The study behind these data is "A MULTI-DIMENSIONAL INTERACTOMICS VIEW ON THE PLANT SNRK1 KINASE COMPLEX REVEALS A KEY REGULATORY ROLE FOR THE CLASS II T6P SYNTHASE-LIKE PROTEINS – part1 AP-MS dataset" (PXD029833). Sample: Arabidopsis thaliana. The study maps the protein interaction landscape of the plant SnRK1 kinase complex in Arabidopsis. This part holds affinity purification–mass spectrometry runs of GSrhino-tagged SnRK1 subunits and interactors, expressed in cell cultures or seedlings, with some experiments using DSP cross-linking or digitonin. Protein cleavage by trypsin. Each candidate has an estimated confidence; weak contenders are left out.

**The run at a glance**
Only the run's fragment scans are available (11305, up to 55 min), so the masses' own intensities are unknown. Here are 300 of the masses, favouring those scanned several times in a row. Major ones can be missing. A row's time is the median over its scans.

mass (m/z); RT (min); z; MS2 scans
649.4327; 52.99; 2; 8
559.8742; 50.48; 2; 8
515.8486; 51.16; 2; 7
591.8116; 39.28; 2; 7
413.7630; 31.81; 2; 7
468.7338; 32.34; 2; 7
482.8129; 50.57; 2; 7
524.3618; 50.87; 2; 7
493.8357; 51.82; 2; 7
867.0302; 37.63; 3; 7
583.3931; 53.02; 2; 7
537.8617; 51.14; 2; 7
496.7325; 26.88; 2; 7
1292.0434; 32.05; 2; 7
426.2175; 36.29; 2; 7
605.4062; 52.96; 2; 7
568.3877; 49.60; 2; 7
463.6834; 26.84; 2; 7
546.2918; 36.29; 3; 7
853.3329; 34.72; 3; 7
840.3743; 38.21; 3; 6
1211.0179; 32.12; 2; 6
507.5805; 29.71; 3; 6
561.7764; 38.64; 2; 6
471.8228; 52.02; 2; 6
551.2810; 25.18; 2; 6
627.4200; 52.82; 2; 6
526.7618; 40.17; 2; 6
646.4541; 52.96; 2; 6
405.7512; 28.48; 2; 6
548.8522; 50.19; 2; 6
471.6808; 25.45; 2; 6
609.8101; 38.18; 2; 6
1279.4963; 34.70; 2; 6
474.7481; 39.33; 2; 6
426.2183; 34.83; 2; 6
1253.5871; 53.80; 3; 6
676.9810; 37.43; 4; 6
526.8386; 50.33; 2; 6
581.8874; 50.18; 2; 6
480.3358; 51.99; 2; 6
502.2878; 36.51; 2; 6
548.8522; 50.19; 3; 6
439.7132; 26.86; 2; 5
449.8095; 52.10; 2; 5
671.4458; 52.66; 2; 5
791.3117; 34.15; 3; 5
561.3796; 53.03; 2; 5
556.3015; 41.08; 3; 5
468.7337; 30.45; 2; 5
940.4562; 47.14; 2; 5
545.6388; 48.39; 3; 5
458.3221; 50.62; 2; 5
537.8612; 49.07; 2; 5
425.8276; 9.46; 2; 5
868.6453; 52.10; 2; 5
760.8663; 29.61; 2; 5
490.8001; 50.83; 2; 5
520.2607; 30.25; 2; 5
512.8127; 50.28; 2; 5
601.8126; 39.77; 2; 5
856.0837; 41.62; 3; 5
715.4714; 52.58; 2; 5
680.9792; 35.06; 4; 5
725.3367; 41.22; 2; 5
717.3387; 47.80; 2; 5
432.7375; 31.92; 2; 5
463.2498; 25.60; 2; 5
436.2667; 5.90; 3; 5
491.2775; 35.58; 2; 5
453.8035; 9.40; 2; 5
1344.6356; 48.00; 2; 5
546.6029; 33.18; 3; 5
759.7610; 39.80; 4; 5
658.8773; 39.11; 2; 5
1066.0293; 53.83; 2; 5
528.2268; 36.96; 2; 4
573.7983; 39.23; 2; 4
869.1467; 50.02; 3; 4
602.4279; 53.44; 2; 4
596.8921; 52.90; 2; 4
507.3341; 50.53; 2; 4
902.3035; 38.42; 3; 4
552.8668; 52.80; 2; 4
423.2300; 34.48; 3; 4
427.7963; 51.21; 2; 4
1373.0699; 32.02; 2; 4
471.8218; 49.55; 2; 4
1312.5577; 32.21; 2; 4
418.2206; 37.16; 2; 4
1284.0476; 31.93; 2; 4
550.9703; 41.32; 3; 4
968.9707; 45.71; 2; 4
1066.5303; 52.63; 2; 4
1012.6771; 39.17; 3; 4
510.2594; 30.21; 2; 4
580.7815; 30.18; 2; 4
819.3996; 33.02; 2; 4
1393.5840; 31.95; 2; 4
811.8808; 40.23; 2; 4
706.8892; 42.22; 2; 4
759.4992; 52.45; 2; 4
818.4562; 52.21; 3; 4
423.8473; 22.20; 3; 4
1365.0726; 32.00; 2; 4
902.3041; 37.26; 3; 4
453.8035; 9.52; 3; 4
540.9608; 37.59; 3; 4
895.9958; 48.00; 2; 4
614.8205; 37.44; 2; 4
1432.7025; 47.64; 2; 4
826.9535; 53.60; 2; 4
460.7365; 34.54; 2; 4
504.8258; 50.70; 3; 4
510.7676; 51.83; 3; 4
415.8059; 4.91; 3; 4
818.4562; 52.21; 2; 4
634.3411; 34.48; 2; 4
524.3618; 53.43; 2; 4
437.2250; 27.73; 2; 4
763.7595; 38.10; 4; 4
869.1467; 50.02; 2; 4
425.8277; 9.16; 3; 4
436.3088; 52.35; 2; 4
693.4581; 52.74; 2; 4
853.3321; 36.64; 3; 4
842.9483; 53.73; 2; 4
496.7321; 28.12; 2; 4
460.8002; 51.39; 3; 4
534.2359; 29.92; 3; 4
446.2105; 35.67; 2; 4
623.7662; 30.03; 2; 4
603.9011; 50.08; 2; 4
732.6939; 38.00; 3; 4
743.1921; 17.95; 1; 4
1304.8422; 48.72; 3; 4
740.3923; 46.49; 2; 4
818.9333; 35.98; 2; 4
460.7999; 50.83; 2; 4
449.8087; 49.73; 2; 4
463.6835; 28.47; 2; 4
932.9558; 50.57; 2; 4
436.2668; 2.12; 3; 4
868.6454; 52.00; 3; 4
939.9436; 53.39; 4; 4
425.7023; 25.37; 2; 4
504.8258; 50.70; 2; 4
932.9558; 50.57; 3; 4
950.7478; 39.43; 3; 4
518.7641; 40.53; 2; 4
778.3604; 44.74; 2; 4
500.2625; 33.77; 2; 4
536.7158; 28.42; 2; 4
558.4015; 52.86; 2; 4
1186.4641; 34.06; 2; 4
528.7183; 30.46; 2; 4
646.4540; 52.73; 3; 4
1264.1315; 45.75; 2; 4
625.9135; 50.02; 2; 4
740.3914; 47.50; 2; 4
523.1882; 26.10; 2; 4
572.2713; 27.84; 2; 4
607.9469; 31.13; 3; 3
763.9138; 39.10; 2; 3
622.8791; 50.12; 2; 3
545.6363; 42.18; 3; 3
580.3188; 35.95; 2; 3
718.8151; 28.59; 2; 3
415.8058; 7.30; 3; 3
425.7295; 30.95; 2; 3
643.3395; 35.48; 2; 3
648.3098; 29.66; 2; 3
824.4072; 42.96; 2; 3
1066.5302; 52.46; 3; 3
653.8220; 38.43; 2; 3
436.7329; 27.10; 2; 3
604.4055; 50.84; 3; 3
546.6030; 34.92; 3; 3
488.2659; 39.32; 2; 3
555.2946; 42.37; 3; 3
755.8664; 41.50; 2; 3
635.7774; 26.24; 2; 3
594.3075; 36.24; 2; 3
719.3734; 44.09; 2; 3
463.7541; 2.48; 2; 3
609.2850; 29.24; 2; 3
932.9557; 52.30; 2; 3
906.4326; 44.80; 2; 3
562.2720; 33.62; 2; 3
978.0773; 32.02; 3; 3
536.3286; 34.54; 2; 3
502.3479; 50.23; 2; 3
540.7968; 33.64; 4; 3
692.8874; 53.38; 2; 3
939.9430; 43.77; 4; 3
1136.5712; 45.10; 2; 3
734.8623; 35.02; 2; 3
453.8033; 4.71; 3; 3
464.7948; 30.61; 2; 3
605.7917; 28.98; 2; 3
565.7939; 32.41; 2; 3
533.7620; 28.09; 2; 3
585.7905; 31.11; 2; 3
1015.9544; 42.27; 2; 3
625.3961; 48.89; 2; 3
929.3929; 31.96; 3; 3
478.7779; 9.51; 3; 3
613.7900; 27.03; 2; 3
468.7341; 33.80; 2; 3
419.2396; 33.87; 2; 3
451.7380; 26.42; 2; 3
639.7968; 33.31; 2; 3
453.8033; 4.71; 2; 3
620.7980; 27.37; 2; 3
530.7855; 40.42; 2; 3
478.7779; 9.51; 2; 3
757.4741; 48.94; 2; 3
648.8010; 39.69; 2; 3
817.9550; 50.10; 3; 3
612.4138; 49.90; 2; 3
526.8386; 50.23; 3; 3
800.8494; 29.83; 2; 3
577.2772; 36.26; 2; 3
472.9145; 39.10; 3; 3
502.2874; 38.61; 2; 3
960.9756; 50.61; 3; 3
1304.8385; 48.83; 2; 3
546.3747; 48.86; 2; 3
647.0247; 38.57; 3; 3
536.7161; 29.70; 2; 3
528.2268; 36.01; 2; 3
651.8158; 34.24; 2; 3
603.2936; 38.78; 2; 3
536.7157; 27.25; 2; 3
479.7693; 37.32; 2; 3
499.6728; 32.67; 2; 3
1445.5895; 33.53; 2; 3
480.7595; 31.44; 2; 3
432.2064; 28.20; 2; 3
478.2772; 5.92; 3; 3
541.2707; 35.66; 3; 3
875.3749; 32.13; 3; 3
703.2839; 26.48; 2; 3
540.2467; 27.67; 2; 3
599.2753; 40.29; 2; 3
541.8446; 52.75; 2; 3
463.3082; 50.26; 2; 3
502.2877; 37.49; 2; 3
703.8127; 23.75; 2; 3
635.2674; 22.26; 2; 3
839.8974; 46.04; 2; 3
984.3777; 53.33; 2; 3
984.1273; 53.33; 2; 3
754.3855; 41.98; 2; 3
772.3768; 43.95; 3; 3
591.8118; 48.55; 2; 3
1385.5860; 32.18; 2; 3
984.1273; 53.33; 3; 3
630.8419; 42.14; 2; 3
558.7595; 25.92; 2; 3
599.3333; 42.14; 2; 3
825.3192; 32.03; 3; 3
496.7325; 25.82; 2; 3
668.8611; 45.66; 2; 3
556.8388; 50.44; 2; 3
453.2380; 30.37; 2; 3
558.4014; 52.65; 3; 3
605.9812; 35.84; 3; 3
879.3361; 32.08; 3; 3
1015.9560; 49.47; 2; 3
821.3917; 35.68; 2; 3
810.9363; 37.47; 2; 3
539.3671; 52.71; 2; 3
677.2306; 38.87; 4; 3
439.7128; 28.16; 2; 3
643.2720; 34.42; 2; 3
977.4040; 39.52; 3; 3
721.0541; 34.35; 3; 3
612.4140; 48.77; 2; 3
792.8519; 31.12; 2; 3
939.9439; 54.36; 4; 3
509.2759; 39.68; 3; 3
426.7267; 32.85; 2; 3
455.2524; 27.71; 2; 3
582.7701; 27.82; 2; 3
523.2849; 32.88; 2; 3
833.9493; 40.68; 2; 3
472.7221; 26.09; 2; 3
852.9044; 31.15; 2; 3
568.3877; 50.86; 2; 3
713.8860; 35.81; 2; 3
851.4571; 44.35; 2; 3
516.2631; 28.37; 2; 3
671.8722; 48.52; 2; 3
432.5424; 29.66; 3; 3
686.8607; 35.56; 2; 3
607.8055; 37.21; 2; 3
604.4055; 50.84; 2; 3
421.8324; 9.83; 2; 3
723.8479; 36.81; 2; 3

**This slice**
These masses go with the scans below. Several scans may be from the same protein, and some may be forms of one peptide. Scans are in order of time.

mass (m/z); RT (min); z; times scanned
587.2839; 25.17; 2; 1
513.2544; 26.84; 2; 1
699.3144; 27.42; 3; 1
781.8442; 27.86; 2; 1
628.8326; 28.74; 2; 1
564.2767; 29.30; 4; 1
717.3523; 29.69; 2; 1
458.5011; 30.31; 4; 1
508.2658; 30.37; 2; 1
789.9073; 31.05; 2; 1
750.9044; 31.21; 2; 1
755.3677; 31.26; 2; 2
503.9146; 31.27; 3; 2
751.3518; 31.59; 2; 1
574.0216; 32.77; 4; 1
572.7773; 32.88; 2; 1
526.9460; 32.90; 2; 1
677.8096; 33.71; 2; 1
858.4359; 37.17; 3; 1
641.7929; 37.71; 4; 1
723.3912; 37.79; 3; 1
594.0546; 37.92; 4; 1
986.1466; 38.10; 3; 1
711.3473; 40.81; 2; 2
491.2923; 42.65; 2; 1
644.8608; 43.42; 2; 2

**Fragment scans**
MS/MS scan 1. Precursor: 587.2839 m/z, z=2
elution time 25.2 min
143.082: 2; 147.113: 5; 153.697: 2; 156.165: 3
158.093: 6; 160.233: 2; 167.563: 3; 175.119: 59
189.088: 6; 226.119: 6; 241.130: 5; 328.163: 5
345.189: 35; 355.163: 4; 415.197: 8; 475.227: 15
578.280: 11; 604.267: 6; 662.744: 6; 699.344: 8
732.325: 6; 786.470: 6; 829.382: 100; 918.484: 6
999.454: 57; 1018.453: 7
Peak annotations: 175.119 = y1 +R, 475.227 = y4 +AND, 604.267 = y5 +E, 732.325 = y6 +Q, 829.382 = y7 +P, 415.197 = y7^2, 189.088 = b2 +ST, 345.189 = b3 +R, 699.344 = b6 +PQE, 999.454 = b9 +AND, 158.093 = y1-NH3, 328.163 = b3-NH3, 578.280 = parent-H2O^2, 226.119 = internal-PQ, 355.163 = internal-PQE
Candidate sequences: {"STRPQEANDR": "99%"}
Protein: a variant or close relative of Protein MODIFIER OF SNC1 1 (MOS1, Q9SB63)

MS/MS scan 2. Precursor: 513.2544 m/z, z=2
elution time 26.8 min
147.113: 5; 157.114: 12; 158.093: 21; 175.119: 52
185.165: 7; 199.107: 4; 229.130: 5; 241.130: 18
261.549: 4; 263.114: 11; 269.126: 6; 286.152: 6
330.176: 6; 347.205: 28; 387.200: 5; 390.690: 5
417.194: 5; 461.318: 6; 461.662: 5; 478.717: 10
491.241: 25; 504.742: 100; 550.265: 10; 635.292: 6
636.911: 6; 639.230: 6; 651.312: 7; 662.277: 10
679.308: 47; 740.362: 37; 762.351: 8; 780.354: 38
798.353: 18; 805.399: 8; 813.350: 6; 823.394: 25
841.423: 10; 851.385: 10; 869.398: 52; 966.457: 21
Peak annotations: 175.119 = y1 +R, 347.205 = y3 +TA, 740.362 = y6 +TYE, 869.398 = y7 +E, 286.152 = b2 +RE, 387.200 = b3 +T, 550.265 = b4 +Y, 679.308 = b5 +E, 780.354 = b6 +T, 851.385 = b7 +A, 158.093 = y1-NH3, 229.130 = y2-NH3, 330.176 = y3-NH3, 269.126 = b2-NH3, 662.277 = b5-NH3, 762.351 = b6-H2O, 417.194 = b7-H2O^2, 651.312 = a5, 823.394 = a7, 504.742 = parent-NH3^2
Candidate sequences: {"RETYETAR": "99%"}
Protein: Probable alpha,alpha-trehalose-phosphate synthase [UDP-forming] 8 (TPS8, Q0WUI9)

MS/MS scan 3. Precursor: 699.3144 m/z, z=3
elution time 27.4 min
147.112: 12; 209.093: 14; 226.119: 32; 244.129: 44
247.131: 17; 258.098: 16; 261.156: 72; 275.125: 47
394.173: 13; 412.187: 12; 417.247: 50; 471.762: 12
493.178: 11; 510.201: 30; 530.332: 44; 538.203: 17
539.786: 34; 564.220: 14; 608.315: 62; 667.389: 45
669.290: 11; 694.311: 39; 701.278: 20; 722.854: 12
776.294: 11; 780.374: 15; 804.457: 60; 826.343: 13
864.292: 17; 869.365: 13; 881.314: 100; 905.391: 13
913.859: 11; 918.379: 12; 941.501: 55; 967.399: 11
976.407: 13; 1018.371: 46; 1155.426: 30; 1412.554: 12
Peak annotations: 147.112 = y1 +K, 261.156 = y2 +N, 417.247 = y4 +GV, 530.332 = y5 +L, 667.389 = y6 +H, 804.457 = y7 +H, 941.501 = y8 +H, 539.786 = y9^2 +H, 608.315 = y10^2 +H, 722.854 = y12^2 +ND, 538.203 = b5, 881.314 = b8 +NND, 1018.371 = b9 +H, 1155.426 = b10 +H, 918.379 = b16^2, 244.129 = y2-NH3, 864.292 = b8-NH3, 247.131 = internal-HH-CO, 275.125 = internal-HH, 412.187 = internal-HHH
Candidate sequences: {"GNDNHNNDHHHHHLGVNK": "99%"}
Protein: VQ domain-containing protein (At5g46780, A0A178UU33)

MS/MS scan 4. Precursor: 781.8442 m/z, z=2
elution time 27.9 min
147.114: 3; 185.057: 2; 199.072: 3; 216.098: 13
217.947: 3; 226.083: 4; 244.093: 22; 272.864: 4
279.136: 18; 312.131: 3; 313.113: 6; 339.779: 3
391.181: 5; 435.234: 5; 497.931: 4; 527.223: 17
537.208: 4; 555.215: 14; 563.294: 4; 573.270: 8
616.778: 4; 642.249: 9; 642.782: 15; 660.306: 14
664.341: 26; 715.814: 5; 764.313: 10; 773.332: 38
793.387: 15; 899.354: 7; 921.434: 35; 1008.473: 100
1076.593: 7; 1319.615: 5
Peak annotations: 279.136 = y2 +PY, 435.234 = y3 +R, 563.294 = y4 +Q, 664.341 = y5 +T, 793.387 = y6 +E, 921.434 = y7 +Q, 1008.473 = y8 +S, 573.270 = y9^2 +H, 616.778 = y10^2 +S, 1319.615 = y11 +S, 660.306 = y11^2, 244.093 = b2 +NE, 555.215 = b5 +SSH, 642.249 = b6 +S, 899.354 = b8 +QE, 642.782 = b11^2 +TQR, 715.814 = y12-H2O^2, 226.083 = b2-H2O, 313.113 = b3-H2O, 537.208 = b5-H2O, 216.098 = a2, 527.223 = a5, 773.332 = parent-NH3^2, 312.131 = internal-SSH
Candidate sequences: {"NESSHSQETQRPY": "99%"}
Protein: Protein MODIFIER OF SNC1 1 (MOS1, Q9SB63)

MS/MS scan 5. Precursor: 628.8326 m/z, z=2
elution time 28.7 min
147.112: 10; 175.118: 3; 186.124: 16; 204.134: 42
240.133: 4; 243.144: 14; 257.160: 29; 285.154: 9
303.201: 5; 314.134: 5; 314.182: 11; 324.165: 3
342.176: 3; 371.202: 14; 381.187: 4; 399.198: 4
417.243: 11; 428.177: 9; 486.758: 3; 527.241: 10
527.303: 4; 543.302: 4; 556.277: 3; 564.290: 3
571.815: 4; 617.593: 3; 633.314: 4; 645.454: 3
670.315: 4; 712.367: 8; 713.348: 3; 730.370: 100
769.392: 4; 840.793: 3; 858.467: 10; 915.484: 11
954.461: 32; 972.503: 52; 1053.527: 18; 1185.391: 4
Peak annotations: 147.112 = y1 +K, 204.134 = y2 +G, 303.201 = y3 +V, 417.243 = y4 +N, 633.314 = y6 +SE, 730.370 = y7 +P, 858.467 = y8 +K, 915.484 = y9 +G, 972.503 = y10 +G, 486.758 = y10^2, 543.302 = y11^2 +L, 571.815 = y12^2 +G, 285.154 = b4, 342.176 = b5 +G, 399.198 = b6 +G, 954.461 = b11, 1053.527 = b12 +V, 186.124 = y2-H2O, 712.367 = y7-H2O, 713.348 = y7-NH3, 324.165 = b5-H2O, 381.187 = b6-H2O, 257.160 = a4, 314.182 = a5, 371.202 = a6, 243.144 = internal-GGK, 314.134 = internal-PSE, 428.177 = internal-PSEN, 527.241 = internal-PSENV
Candidate sequences: {"GGGLGGKPSENVGK": "99%"}
Protein: GBF-interacting protein 1 N-terminal domain-containing protein (Q9LVK1)

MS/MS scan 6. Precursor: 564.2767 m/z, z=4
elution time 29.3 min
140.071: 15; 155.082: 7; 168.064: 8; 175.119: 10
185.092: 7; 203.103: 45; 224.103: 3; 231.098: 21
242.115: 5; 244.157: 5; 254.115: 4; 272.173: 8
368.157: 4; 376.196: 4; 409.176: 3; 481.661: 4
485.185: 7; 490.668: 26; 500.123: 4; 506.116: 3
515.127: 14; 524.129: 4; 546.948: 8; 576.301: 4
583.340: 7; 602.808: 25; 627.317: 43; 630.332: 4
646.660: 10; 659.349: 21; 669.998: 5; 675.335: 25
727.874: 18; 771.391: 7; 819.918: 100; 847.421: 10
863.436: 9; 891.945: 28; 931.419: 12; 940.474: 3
Peak annotations: 175.119 = y1 +R, 847.421 = y9, 602.808 = y12^2 +SNR, 659.349 = y13^2 +L, 727.874 = y14^2 +H, 771.391 = y15^2 +S, 819.918 = y16^2 +P, 546.948 = y16^3, 863.436 = y17^2 +S, 891.945 = y18^2 +G, 940.474 = y19^2 +P, 627.317 = y19^3, 675.335 = y21^3 +SG, 231.098 = b2 +TE, 931.419 = b20-H2O^2, 203.103 = a2, 155.082 = internal-GP, 185.092 = internal-SP, 224.103 = internal-SGP-H2O, 242.115 = internal-SGP
Candidate sequences: {"TESGPGSPSHLSNRPSSGGSVTR": "99%"}
Protein: Protein MODIFIER OF SNC1 1 (MOS1, Q9SB63)

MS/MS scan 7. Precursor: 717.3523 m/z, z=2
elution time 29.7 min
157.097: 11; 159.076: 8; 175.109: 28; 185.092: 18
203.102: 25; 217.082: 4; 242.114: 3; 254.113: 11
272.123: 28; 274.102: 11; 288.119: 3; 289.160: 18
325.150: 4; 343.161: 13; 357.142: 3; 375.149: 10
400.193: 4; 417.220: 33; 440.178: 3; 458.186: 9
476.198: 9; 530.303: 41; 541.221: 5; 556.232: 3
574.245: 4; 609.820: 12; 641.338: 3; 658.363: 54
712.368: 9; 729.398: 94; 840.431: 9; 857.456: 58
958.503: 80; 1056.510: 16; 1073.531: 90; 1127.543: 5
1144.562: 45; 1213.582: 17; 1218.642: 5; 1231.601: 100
Peak annotations: 289.160 = y2 +NR, 417.220 = y3 +Q, 530.303 = y4 +L, 658.363 = y5 +Q, 729.398 = y6 +A, 857.456 = y7 +Q, 958.503 = y8 +T, 1073.531 = y9 +D, 1144.562 = y10 +A, 1231.601 = y11 +S, 203.102 = b2 +TT, 476.198 = b5 +SAD, 400.193 = y3-NH3, 641.338 = y5-NH3, 712.368 = y6-NH3, 840.431 = y7-NH3, 1056.510 = y9-NH3, 1213.582 = y11-H2O, 185.092 = b2-H2O, 272.123 = b3-H2O, 343.161 = b4-H2O, 458.186 = b5-H2O, 175.109 = a2, 159.076 = internal-SA, 217.082 = internal-DT, 274.102 = internal-SAD, 288.119 = internal-ADT, 375.149 = internal-TSAD
Candidate sequences: {"TTSADTQAQLQNR": "99%"}
Protein: Protein MODIFIER OF SNC1 1 (MOS1, Q9SB63)

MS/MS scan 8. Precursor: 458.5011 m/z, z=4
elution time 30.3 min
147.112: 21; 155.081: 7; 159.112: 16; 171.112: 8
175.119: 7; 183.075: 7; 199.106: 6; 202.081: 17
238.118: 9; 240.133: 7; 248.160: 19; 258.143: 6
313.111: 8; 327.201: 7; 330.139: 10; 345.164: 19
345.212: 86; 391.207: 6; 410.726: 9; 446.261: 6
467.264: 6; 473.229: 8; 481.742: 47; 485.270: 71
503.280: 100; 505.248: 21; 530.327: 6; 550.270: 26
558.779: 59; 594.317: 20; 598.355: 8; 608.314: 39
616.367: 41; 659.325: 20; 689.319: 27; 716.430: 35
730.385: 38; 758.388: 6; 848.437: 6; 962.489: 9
Peak annotations: 147.112 = y1 +K, 248.160 = y2 +T, 345.212 = y3 +P, 446.261 = y4 +T, 503.280 = y5 +G, 616.367 = y6 +I, 202.081 = b2 +SN, 330.139 = b3 +Q, 848.437 = b8, 481.742 = b9^2 +N, 558.779 = b11^2 +PG, 608.314 = b12^2 +V, 327.201 = y3-H2O, 485.270 = y5-H2O, 598.355 = y6-H2O, 313.111 = b3-NH3, 473.229 = b9-NH3^2, 550.270 = b11-NH3^2, 155.081 = internal-PG, 171.112 = internal-IG, 199.106 = internal-TP, 391.207 = internal-PVGH, 505.248 = internal-PVGHN
Candidate sequences: {"SNQKPVGHNPGVIGTPTK": "99%"}
Protein: GBF-interacting protein 1 N-terminal domain-containing protein (Q9LVK1)

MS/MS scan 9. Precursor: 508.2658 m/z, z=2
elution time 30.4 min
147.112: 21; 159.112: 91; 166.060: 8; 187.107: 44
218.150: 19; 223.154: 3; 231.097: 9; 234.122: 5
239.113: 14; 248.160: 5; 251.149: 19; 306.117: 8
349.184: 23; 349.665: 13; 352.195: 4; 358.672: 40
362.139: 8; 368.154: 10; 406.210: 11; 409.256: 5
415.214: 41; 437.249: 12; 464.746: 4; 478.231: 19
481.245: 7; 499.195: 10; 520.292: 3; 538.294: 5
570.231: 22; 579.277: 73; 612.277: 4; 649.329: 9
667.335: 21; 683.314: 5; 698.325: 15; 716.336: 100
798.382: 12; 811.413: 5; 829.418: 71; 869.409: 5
Peak annotations: 147.112 = y1 +K, 218.150 = y2 +A, 349.184 = y3 +M, 478.231 = y4 +E, 579.277 = y5 +T, 716.336 = y6 +H, 358.672 = y6^2, 829.418 = y7 +I, 415.214 = y7^2, 464.746 = y8^2 +V, 187.107 = b2 +SV, 437.249 = b4 +IH, 538.294 = b5 +T, 667.335 = b6 +E, 798.382 = b7 +M, 869.409 = b8 +A, 698.325 = y6-H2O, 349.665 = y6-H2O^2, 811.413 = y7-H2O, 406.210 = y7-H2O^2, 520.292 = b5-H2O, 649.329 = b6-H2O, 159.112 = a2, 409.256 = a4, 223.154 = internal-IH-CO, 231.097 = internal-TE, 239.113 = internal-HT, 251.149 = internal-IH, 352.195 = internal-IHT, 362.139 = internal-TEM, 368.154 = internal-HTE, 499.195 = internal-HTEM
Candidate sequences: {"SVIHTEMAK": "99%"}
Protein: AT3G21215 protein (At3g21215, Q9ASW4)

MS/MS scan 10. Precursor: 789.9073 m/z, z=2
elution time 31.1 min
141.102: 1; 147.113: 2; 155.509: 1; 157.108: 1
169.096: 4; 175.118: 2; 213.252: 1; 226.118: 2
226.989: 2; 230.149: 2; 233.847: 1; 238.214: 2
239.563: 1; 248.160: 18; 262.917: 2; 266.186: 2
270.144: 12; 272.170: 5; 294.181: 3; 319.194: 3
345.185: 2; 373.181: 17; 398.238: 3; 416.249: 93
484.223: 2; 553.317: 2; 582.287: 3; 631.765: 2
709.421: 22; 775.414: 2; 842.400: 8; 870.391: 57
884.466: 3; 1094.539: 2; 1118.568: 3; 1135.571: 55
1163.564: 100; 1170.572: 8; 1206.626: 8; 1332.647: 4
Peak annotations: 147.113 = y1 +K, 248.160 = y2 +T, 319.194 = y3 +A, 416.249 = y4 +P, 709.421 = y7 +PPV, 1206.626 = y12, 373.181 = b3 +RSE, 870.391 = b8, 484.223 = b9^2 +P, 1163.564 = b11 +PV, 582.287 = b11^2, 230.149 = y2-H2O, 398.238 = y4-H2O, 345.185 = a3, 842.400 = a8, 1135.571 = a11, 141.102 = internal-PA-CO, 169.096 = internal-PA, 270.144 = internal-PAT, 294.181 = internal-PPV
Candidate sequences: {"RSEPPSSEPPVPATK": "99%"}
Protein: E3 ubiquitin ligase PQT3-like (At5g47430, B9DFV2)

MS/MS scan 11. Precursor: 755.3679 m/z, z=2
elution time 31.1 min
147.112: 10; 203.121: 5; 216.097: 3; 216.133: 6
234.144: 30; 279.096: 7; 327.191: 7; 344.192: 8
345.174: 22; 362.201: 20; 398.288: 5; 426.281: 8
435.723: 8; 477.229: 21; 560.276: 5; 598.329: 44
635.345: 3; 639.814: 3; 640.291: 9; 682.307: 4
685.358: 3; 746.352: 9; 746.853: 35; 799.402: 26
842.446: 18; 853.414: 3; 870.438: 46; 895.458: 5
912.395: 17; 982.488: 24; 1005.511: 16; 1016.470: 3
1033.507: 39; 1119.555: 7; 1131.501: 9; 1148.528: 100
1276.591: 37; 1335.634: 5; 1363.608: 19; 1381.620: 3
Peak annotations: 147.112 = y1 +K, 234.144 = y2 +S, 362.201 = y3 +Q, 477.229 = y4 +D, 640.291 = y5 +Y, 912.395 = y8 +SNA, 426.281 = b4, 598.329 = b6 +GD, 685.358 = b7 +S, 799.402 = b8 +N, 870.438 = b9 +A, 435.723 = b9^2, 1033.507 = b10 +Y, 1148.528 = b11 +D, 1276.591 = b12 +Q, 1363.608 = b13 +S, 682.307 = b13^2, 216.133 = y2-H2O, 344.192 = y3-H2O, 345.174 = y3-NH3, 853.414 = b9-NH3, 1016.470 = b10-NH3, 1131.501 = b11-NH3, 398.288 = a4, 842.446 = a9, 1005.511 = a10, 746.853 = parent-NH3^2, 216.097 = internal-QS, 279.096 = internal-YD
Candidate sequences: {"RGIVGDSNAYDQSK": "99%"}
Protein: AT3G21215 protein (At3g21215, Q9ASW4)

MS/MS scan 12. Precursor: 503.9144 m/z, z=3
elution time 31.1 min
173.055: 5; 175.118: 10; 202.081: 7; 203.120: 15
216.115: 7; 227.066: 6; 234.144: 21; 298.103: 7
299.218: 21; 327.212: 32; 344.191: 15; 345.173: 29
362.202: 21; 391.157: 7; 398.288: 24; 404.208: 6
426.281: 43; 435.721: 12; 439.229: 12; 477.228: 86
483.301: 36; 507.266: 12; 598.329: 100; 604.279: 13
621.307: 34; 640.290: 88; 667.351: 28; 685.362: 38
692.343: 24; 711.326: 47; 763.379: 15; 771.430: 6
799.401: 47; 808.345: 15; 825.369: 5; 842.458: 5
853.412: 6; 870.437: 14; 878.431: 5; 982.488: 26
The same neutral mass as scan 11, at another charge and at about the same time. Shared peaks include scan 11's b7, b8, b9, b9^2, y2, y3, y4 and y5.
Peak annotations: 234.144 = y2 +SK, 362.202 = y3 +Q, 477.228 = y4 +D, 640.290 = y5 +Y, 711.326 = y6 +A, 825.369 = y7 +N, 327.212 = b3 +RGI, 426.281 = b4 +V, 483.301 = b5 +G, 598.329 = b6 +D, 685.362 = b7 +S, 799.401 = b8 +N, 870.437 = b9 +A, 435.721 = b9^2, 344.191 = y3-H2O, 345.173 = y3-NH3, 808.345 = y7-NH3, 667.351 = b7-H2O, 853.412 = b9-NH3, 299.218 = a3, 398.288 = a4, 173.055 = internal-GD, 202.081 = internal-SN
Candidate sequences: {"RGIVGDSNAYDQSK": "99%"}
Protein: AT3G21215 protein (At3g21215, Q9ASW4)
Apparently also in the isolation window: EDAANNFAR (2+, m/z 504.23): 175.118 = y1, 507.266 = y4, 621.307 = y5, 692.343 = y6, 763.379 = y7

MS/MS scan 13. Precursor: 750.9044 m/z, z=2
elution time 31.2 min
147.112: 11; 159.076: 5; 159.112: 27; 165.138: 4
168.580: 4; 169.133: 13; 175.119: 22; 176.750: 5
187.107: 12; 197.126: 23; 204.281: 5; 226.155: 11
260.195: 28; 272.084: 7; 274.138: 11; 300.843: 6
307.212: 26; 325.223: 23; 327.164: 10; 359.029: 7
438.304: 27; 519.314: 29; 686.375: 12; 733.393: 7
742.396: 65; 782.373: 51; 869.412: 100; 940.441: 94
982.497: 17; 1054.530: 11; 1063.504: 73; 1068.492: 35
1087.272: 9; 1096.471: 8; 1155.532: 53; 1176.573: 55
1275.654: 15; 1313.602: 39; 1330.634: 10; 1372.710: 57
Peak annotations: 147.112 = y1 +K, 260.195 = y2 +L, 519.314 = y5 +AST, 1063.504 = y10, 1176.573 = y11 +L, 1275.654 = y12 +V, 1372.710 = y13 +P, 226.155 = b2 +KP, 325.223 = b3 +V, 438.304 = b4 +L, 982.497 = b9, 307.212 = b3-H2O, 742.396 = parent-NH3^2, 159.076 = internal-AS, 169.133 = internal-PV-CO, 197.126 = internal-PV
Candidate sequences: {"KPVLSNNNDASTLK": "99%"}
Protein: E3 ubiquitin ligase PQT3-like (At5g47430, B9DFV2)

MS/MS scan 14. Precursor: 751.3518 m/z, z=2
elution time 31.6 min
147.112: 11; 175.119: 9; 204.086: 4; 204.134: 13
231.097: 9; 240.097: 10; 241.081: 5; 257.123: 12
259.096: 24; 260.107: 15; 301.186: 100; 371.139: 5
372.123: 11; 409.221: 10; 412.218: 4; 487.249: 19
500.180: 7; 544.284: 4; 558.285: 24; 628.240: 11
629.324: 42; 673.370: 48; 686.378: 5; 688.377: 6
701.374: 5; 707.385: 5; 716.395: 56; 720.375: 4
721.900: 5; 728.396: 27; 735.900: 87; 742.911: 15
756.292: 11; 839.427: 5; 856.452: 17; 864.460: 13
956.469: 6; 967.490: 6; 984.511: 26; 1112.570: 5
Peak annotations: 147.112 = y1 +K, 204.134 = y2 +G, 301.186 = y3 +P, 487.249 = y5 +GE, 558.285 = y6 +A, 629.324 = y7 +A, 728.396 = y8 +V, 856.452 = y9 +Q, 984.511 = y10 +Q, 1112.570 = y11 +Q, 259.096 = b2 +EE, 412.218 = y4-H2O, 839.427 = y9-NH3, 967.490 = y10-NH3, 241.081 = b2-H2O, 372.123 = b3-H2O, 500.180 = b4-H2O, 628.240 = b5-H2O, 756.292 = b6-H2O, 231.097 = a2, 257.123 = internal-QQ, 260.107 = internal-MQ
Candidate sequences: {"EEMQQQVAAGEPGK": "99%"}
Protein: E3 ubiquitin ligase PQT3-like (At5g47430, B9DFV2)

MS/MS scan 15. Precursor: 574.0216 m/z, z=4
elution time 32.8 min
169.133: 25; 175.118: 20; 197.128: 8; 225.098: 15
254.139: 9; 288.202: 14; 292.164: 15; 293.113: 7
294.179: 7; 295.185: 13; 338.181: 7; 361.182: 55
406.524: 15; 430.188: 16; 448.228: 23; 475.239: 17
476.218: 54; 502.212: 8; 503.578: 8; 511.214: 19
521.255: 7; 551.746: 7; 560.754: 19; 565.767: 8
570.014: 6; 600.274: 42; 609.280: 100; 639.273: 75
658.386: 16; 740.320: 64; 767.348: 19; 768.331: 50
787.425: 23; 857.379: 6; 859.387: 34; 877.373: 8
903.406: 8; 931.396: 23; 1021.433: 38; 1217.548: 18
Peak annotations: 175.118 = y1 +R, 361.182 = y3 +GE, 476.218 = y4 +D, 639.273 = y5 +Y, 740.320 = y6 +T, 877.373 = y7 +H, 1021.433 = y9 +GS, 511.214 = y9^2, 560.754 = y10^2 +V, 1217.548 = y11 +P, 609.280 = y11^2, 406.524 = y11^3, 503.578 = y13^3 +YK, 430.188 = y7-H2O^2, 502.212 = y9-H2O^2, 551.746 = y10-H2O^2, 600.274 = y11-H2O^2, 225.098 = b2-H2O, 338.181 = b3-H2O, 475.239 = b4-H2O, 767.348 = b6-H2O, 768.331 = b6-NH3, 931.396 = b7-NH3, 169.133 = internal-PV-CO, 197.128 = internal-PV, 292.164 = internal-YK, 293.113 = internal-YE
Candidate sequences: {"QNLHYEYKPVGSHTYDGER": "99%"}
Protein: Protein MODIFIER OF SNC1 1 (MOS1, Q9SB63)

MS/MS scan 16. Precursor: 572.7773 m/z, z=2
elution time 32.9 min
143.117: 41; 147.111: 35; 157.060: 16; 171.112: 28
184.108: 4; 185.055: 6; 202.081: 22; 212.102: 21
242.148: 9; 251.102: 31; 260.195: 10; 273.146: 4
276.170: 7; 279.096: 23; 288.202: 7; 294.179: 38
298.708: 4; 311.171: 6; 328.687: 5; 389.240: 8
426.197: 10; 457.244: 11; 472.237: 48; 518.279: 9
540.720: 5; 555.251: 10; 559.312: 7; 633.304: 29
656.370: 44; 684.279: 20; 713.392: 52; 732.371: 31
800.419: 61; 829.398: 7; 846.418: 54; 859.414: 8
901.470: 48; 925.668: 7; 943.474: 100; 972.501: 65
Peak annotations: 147.111 = y1 +K, 260.195 = y2 +L, 389.240 = y3 +E, 518.279 = y4 +E, 633.304 = y5 +D, 732.371 = y6 +V, 846.418 = y7 +N, 943.474 = y8 +P, 472.237 = y8^2, 202.081 = b2 +SN, 829.398 = y7-NH3, 185.055 = b2-NH3, 311.171 = internal-PNV, 426.197 = internal-PNVD, 684.279 = internal-PNVDEE
Candidate sequences: {"SNPNVDEELK": "99%"}
Protein: GBF-interacting protein 1 N-terminal domain-containing protein (Q9LVK1)

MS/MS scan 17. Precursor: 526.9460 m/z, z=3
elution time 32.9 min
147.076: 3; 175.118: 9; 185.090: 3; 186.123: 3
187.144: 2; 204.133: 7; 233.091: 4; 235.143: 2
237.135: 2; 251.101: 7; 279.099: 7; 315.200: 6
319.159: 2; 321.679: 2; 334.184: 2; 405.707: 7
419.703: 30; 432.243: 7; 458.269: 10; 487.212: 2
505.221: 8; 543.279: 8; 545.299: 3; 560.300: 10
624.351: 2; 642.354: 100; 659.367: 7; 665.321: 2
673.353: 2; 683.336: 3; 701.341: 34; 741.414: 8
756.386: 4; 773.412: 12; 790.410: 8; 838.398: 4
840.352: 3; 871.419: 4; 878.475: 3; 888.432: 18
Peak annotations: 175.118 = y1 +R, 458.269 = y4 +PVS, 545.299 = y5 +S, 642.354 = y6 +P, 321.679 = y6^2, 741.414 = y7 +V, 878.475 = y8 +H, 659.367 = y12^2, 505.221 = b5, 701.341 = b7 +PV, 838.398 = b8 +H, 419.703 = b8^2, 487.212 = b5-H2O, 683.336 = b7-H2O, 147.076 = a2, 185.090 = internal-PS, 237.135 = internal-VH, 334.184 = internal-PVH
Candidate sequences: {"SSSKDPVHVPSPVSR": "99%"}
Protein: GBF-interacting protein 1 N-terminal domain-containing protein (Q9LVK1)

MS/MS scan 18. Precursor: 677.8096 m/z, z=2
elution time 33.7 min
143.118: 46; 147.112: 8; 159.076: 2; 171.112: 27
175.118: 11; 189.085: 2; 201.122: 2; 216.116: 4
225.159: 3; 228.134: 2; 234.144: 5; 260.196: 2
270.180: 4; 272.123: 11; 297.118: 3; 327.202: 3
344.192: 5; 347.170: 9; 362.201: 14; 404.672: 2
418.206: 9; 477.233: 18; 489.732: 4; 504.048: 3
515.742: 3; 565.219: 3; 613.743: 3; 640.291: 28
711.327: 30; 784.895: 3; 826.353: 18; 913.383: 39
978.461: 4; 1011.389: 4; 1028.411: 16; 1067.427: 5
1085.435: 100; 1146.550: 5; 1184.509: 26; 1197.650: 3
Against scan 11, this peptide measures about 155.12 Da lighter. Recurring here: scan 11's y1, y2, y3, y4 and y5.
Peak annotations: 147.112 = y1 +K, 234.144 = y2 +S, 362.201 = y3 +Q, 477.233 = y4 +D, 640.291 = y5 +Y, 711.327 = y6 +A, 826.353 = y7 +N[Deamidated], 913.383 = y8 +S, 1028.411 = y9 +D, 1085.435 = y10 +G, 1184.509 = y11 +V, 171.112 = b2 +GI, 270.180 = b3 +V, 327.202 = b4 +G, 344.192 = y3-H2O, 404.672 = y7-H2O^2, 1011.389 = y9-NH3, 1067.427 = y10-H2O, 143.118 = a2, 272.123 = internal-VGD
Candidate sequences: {"GIVGDSN[Deamidated]AYDQSK": "99%"}
Protein: AT3G21215 protein (At3g21215, Q9ASW4)

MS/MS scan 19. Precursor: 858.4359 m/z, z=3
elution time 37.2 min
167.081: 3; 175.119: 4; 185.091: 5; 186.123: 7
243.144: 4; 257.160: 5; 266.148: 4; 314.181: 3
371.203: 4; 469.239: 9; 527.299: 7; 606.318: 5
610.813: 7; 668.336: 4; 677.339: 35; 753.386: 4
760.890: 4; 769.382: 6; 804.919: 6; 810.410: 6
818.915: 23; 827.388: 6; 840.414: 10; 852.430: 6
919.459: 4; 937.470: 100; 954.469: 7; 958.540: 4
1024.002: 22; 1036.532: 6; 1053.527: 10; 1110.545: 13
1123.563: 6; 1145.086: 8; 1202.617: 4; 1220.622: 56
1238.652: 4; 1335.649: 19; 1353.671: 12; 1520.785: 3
Compared with scan 5, this peptide measures about 1316.64 Da heavier. The peaks in common include that scan's b11 and b12. Moved by the same mass, divided by the ion's charge: scan 5's y2 to 1520.785 (y15 here), y10^2 to 1145.086 (y23^2 here).
Peak annotations: 175.119 = y1 +R, 606.318 = y6, 753.386 = y7 +F, 937.470 = y9 +PS, 469.239 = y9^2, 1036.532 = y10 +V, 1123.563 = y11 +S, 1220.622 = y12 +P, 610.813 = y12^2, 1335.649 = y13 +D, 668.336 = y13^2, 1520.785 = y15 +GK, 760.890 = y15^2, 810.410 = y16^2 +V, 1024.002 = y20^2, 1145.086 = y23^2 +GGK, 527.299 = b7, 840.414 = b10 +PSE, 954.469 = b11 +N, 1053.527 = b12 +V, 1110.545 = b13 +G, 1238.652 = b14 +K, 1353.671 = b15 +D, 677.339 = b15^2, 769.382 = b17^2 +PS, 818.915 = b18^2 +V, 919.459 = y9-H2O, 1202.617 = y12-H2O, 852.430 = parent-H2O^3, 167.081 = internal-PS-H2O, 185.091 = internal-PS, 186.123 = internal-GK, 243.144 = internal-GGK
Candidate sequences: {"GGGLGGKPSENVGKDPSVPSFSGSSIR": "99%"}
Protein: GBF-interacting protein 1 N-terminal domain-containing protein (Q9LVK1)

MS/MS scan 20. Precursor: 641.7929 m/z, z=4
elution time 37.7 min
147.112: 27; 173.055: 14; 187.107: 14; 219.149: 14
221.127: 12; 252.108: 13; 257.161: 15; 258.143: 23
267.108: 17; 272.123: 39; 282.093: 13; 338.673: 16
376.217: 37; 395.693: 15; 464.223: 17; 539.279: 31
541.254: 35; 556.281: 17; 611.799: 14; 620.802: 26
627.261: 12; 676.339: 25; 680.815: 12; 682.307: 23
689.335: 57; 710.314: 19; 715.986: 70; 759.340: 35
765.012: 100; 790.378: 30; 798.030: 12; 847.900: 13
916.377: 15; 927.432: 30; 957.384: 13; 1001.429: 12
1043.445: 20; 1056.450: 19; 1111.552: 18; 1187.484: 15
Peak annotations: no assignments
Candidate sequences: no peptide assigned

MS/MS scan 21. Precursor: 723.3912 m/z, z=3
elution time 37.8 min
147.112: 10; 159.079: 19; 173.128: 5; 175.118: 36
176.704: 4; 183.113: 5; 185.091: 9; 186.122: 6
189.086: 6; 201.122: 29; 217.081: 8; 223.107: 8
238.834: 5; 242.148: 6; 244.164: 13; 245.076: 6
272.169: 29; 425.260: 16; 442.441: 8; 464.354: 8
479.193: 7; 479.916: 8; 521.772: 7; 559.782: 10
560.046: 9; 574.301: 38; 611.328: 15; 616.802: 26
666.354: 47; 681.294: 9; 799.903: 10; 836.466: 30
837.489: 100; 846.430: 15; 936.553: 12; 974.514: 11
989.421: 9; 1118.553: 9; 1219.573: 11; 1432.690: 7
Peak annotations: 175.118 = y1 +R, 425.260 = y3 +HI, 611.328 = y5 +AD, 837.489 = y7 +II, 936.553 = y8 +V, 201.122 = b2 +LS, 574.301 = b5 +HVH, 1118.553 = b10, 559.782 = b10^2, 616.802 = b11^2 +N, 183.113 = b2-H2O, 173.128 = a2, 189.086 = internal-SE-CO, 217.081 = internal-SE
Candidate sequences: {"LSHVHISESQNVIIADHIR": "90%"}
Protein: GBF-interacting protein 1 N-terminal domain-containing protein (Q9LVK1)

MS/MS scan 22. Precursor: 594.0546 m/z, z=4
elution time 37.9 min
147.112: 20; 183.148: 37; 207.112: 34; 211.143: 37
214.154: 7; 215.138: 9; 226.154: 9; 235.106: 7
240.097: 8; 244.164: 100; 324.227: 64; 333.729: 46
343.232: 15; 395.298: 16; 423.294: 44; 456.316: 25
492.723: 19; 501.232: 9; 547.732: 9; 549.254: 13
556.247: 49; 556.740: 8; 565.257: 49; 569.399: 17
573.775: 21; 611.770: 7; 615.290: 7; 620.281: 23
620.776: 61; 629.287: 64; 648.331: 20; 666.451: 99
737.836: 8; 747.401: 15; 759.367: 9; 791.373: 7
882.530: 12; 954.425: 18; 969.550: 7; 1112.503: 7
Peak annotations: 147.112 = y1 +K, 244.164 = y2 +P, 343.232 = y3 +V, 456.316 = y4 +L, 569.399 = y5 +I, 666.451 = y6 +P, 333.729 = y6^2, 882.530 = y8 +SE, 969.550 = y9 +S, 501.232 = b8^2, 565.257 = b9^2 +Q, 629.287 = b10^2 +Q, 226.154 = y2-H2O, 556.247 = b9-H2O^2, 556.740 = b9-NH3^2, 620.281 = b10-H2O^2, 620.776 = b10-NH3^2, 214.154 = a2, 183.148 = internal-PI-CO, 207.112 = internal-FS-CO, 211.143 = internal-PI, 235.106 = internal-FS, 324.227 = internal-PIL, 423.294 = internal-PILV
Candidate sequences: {"QLHQDHNQQQFSSEPILVPK": "99%"}
Protein: Protein PAT1 homolog (PAT1, Q0WPK4)

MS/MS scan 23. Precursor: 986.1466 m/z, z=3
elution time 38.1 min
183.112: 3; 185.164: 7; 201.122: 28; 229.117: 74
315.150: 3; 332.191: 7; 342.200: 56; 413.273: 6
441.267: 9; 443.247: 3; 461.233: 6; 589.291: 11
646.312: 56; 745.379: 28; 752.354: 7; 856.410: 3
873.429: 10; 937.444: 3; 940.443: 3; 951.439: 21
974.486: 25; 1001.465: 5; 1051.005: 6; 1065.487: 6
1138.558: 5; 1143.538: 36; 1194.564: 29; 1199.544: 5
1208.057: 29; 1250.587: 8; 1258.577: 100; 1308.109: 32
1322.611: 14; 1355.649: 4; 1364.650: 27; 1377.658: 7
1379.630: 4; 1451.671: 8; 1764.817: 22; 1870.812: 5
Peak annotations: 332.191 = y3 +NAK, 461.233 = y4 +E, 589.291 = y6 +GA, 646.312 = y7 +G, 745.379 = y8 +V, 873.429 = y9 +Q, 974.486 = y10 +T, 1194.564 = y12 +GY, 1322.611 = y13 +Q, 1451.671 = y14 +E, 1764.817 = y17 +GQQ, 951.439 = y18^2 +H, 1143.538 = y22^2, 1208.057 = y23^2 +E, 1258.577 = y24^2 +T, 1308.109 = y25^2 +V, 1364.650 = y26^2 +L, 229.117 = b2 +VE, 342.200 = b3 +L, 441.267 = b4 +V, 315.150 = y7-NH3^2, 856.410 = y9-NH3, 1199.544 = y23-NH3^2, 1355.649 = y26-H2O^2, 201.122 = a2, 413.273 = a4, 443.247 = internal-ELVT
Candidate sequences: {"VELVTEGEVVHGQQEQGYTQVGGAENAK": "99%"}
Protein: hypothetical protein (At1g27090, A0A178W3A8)

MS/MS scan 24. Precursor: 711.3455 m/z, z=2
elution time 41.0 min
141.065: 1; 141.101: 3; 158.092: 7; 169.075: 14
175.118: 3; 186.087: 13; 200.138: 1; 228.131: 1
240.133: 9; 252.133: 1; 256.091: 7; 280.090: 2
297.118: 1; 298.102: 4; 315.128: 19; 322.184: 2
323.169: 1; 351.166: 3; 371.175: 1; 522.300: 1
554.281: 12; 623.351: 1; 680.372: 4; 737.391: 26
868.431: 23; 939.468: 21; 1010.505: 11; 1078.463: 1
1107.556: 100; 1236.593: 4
Peak annotations: 175.118 = y1 +R, 322.184 = y2 +F, 522.300 = y4 +SI, 623.351 = y5 +T, 680.372 = y6 +G, 737.391 = y7 +G, 868.431 = y8 +M, 939.468 = y9 +A, 1010.505 = y10 +A, 1107.556 = y11 +P, 554.281 = y11^2, 1236.593 = y12 +E, 186.087 = b2 +NA, 315.128 = b3 +E, 297.118 = b3-H2O, 298.102 = b3-NH3, 158.092 = a2, 240.133 = internal-PAA, 371.175 = internal-PAAM
Candidate sequences: {"NAEPAAMGGTSIFR": "99%"}
Protein: Protein MODIFIER OF SNC1 1 (MOS1, Q9SB63)

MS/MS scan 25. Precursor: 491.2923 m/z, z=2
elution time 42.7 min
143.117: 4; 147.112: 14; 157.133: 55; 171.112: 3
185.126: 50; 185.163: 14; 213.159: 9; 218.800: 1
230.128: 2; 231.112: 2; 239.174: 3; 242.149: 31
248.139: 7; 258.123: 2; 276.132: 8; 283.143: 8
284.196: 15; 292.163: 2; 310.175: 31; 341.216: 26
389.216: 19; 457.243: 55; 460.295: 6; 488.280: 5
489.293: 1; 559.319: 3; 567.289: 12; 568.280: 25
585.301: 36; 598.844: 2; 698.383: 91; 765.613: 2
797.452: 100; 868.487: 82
Peak annotations: 147.112 = y1 +K, 310.175 = y2 +Y, 457.243 = y3 +F, 585.301 = y4 +Q, 698.383 = y5 +L, 797.452 = y6 +V, 868.487 = y7 +A, 185.126 = b2 +LA, 284.196 = b3 +V, 292.163 = y2-H2O, 567.289 = y4-H2O, 157.133 = a2, 143.117 = internal-AV-CO, 171.112 = internal-AV, 185.163 = internal-VL-CO, 213.159 = internal-VL, 242.149 = internal-LQ, 248.139 = internal-QF-CO, 276.132 = internal-QF, 341.216 = internal-VLQ, 389.216 = internal-LQF
Candidate sequences: {"LAVLQFYK": "99%"}
Protein: Ubiquitin-ribosomal protein eS31z fusion protein (RPS27AA, P59271) (or a close relative)

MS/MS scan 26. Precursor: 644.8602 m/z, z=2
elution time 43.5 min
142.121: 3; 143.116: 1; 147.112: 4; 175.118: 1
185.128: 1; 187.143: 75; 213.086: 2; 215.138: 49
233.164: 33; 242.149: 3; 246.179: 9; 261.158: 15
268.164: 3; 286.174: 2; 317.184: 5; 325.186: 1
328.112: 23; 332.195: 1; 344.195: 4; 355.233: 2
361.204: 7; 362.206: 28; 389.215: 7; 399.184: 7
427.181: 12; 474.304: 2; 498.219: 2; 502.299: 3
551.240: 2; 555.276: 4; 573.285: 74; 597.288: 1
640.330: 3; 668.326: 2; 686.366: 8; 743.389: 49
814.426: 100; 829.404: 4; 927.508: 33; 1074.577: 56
Peak annotations: 147.112 = y1 +K, 246.179 = y2 +V, 361.204 = y3 +D, 573.285 = y5 +PD, 686.366 = y6 +L, 743.389 = y7 +G, 814.426 = y8 +A, 927.508 = y9 +I, 1074.577 = y10 +F, 215.138 = b2 +TI, 362.206 = b3 +F, 555.276 = y5-H2O, 344.195 = b3-H2O, 187.143 = a2, 185.128 = internal-IA, 213.086 = internal-PD, 233.164 = internal-IF-CO, 242.149 = internal-IAG, 261.158 = internal-IF, 268.164 = internal-GLP, 328.112 = internal-PDD, 332.195 = internal-FIA, 355.233 = internal-IAGL, 389.215 = internal-FIAG, 427.181 = internal-PDDV
Candidate sequences: {"TIFIAGLPDDVK": "99%"}
Protein: AT3G21215 protein (At3g21215, Q9ASW4)

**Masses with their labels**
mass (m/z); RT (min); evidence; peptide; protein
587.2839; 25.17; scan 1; STRPQEANDR; a variant or close relative of MOS1
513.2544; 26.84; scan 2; RETYETAR; TPS8
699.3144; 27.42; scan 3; GNDNHNNDHHHHHLGVNK; VQ domain-containing protein (A0A178UU33)
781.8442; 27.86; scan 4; NESSHSQETQRPY; MOS1
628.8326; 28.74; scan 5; GGGLGGKPSENVGK; GBF-interacting protein 1 N-terminal domain-containing protein (Q9LVK1)
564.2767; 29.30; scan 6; TESGPGSPSHLSNRPSSGGSVTR; MOS1
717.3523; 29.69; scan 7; TTSADTQAQLQNR; MOS1
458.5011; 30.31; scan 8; SNQKPVGHNPGVIGTPTK; GBF-interacting protein 1 N-terminal domain-containing protein (Q9LVK1)
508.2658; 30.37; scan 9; SVIHTEMAK; AT3G21215 protein (Q9ASW4)
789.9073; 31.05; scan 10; RSEPPSSEPPVPATK; At5g47430
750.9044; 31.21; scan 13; KPVLSNNNDASTLK; At5g47430
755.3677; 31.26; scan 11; RGIVGDSNAYDQSK; AT3G21215 protein (Q9ASW4)
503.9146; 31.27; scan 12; RGIVGDSNAYDQSK; AT3G21215 protein (Q9ASW4)
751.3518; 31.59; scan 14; EEMQQQVAAGEPGK; At5g47430
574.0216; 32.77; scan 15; QNLHYEYKPVGSHTYDGER; MOS1
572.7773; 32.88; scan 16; SNPNVDEELK; GBF-interacting protein 1 N-terminal domain-containing protein (Q9LVK1)
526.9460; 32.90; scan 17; SSSKDPVHVPSPVSR; GBF-interacting protein 1 N-terminal domain-containing protein (Q9LVK1)
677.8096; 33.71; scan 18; GIVGDSN[Deamidated]AYDQSK; AT3G21215 protein (Q9ASW4)
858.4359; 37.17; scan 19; GGGLGGKPSENVGKDPSVPSFSGSSIR; GBF-interacting protein 1 N-terminal domain-containing protein (Q9LVK1)
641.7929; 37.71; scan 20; unknown; -
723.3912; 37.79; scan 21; LSHVHISESQNVIIADHIR; GBF-interacting protein 1 N-terminal domain-containing protein (Q9LVK1)
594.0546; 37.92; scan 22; QLHQDHNQQQFSSEPILVPK; PAT1
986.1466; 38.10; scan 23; VELVTEGEVVHGQQEQGYTQVGGAENAK; hypothetical protein (A0A178W3A8)
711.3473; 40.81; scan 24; NAEPAAMGGTSIFR; MOS1
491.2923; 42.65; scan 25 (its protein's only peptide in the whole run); LAVLQFYK; RPS27AA (or a close relative) (rests on one peptide)
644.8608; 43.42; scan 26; TIFIAGLPDDVK; AT3G21215 protein (Q9ASW4)

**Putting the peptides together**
- Scans 1, 4, 6, 7, 15 and 24: 6 peptides of Protein MODIFIER OF SNC1 1 (MOS1, Q9SB63) or of its close relatives.
- Scans 5, 8, 16, 17, 19 and 21: 6 peptides of GBF-interacting protein 1 N-terminal domain-containing protein (Q9LVK1). These scans cover residues 145-154, 236-250, 263-289, 363-380 and 404-422 of its 870 residues.
- Scans 9, 11, 12, 18 and 26: 4 peptides of AT3G21215 protein (At3g21215, Q9ASW4). These scans cover residues 60-71, 127-135 and 142-155 of its 339 residues.
- Scans 10, 13 and 14: 3 peptides of E3 ubiquitin ligase PQT3-like (At5g47430, B9DFV2). These scans cover residues 400-413, 464-477 and 764-778 of its 892 residues.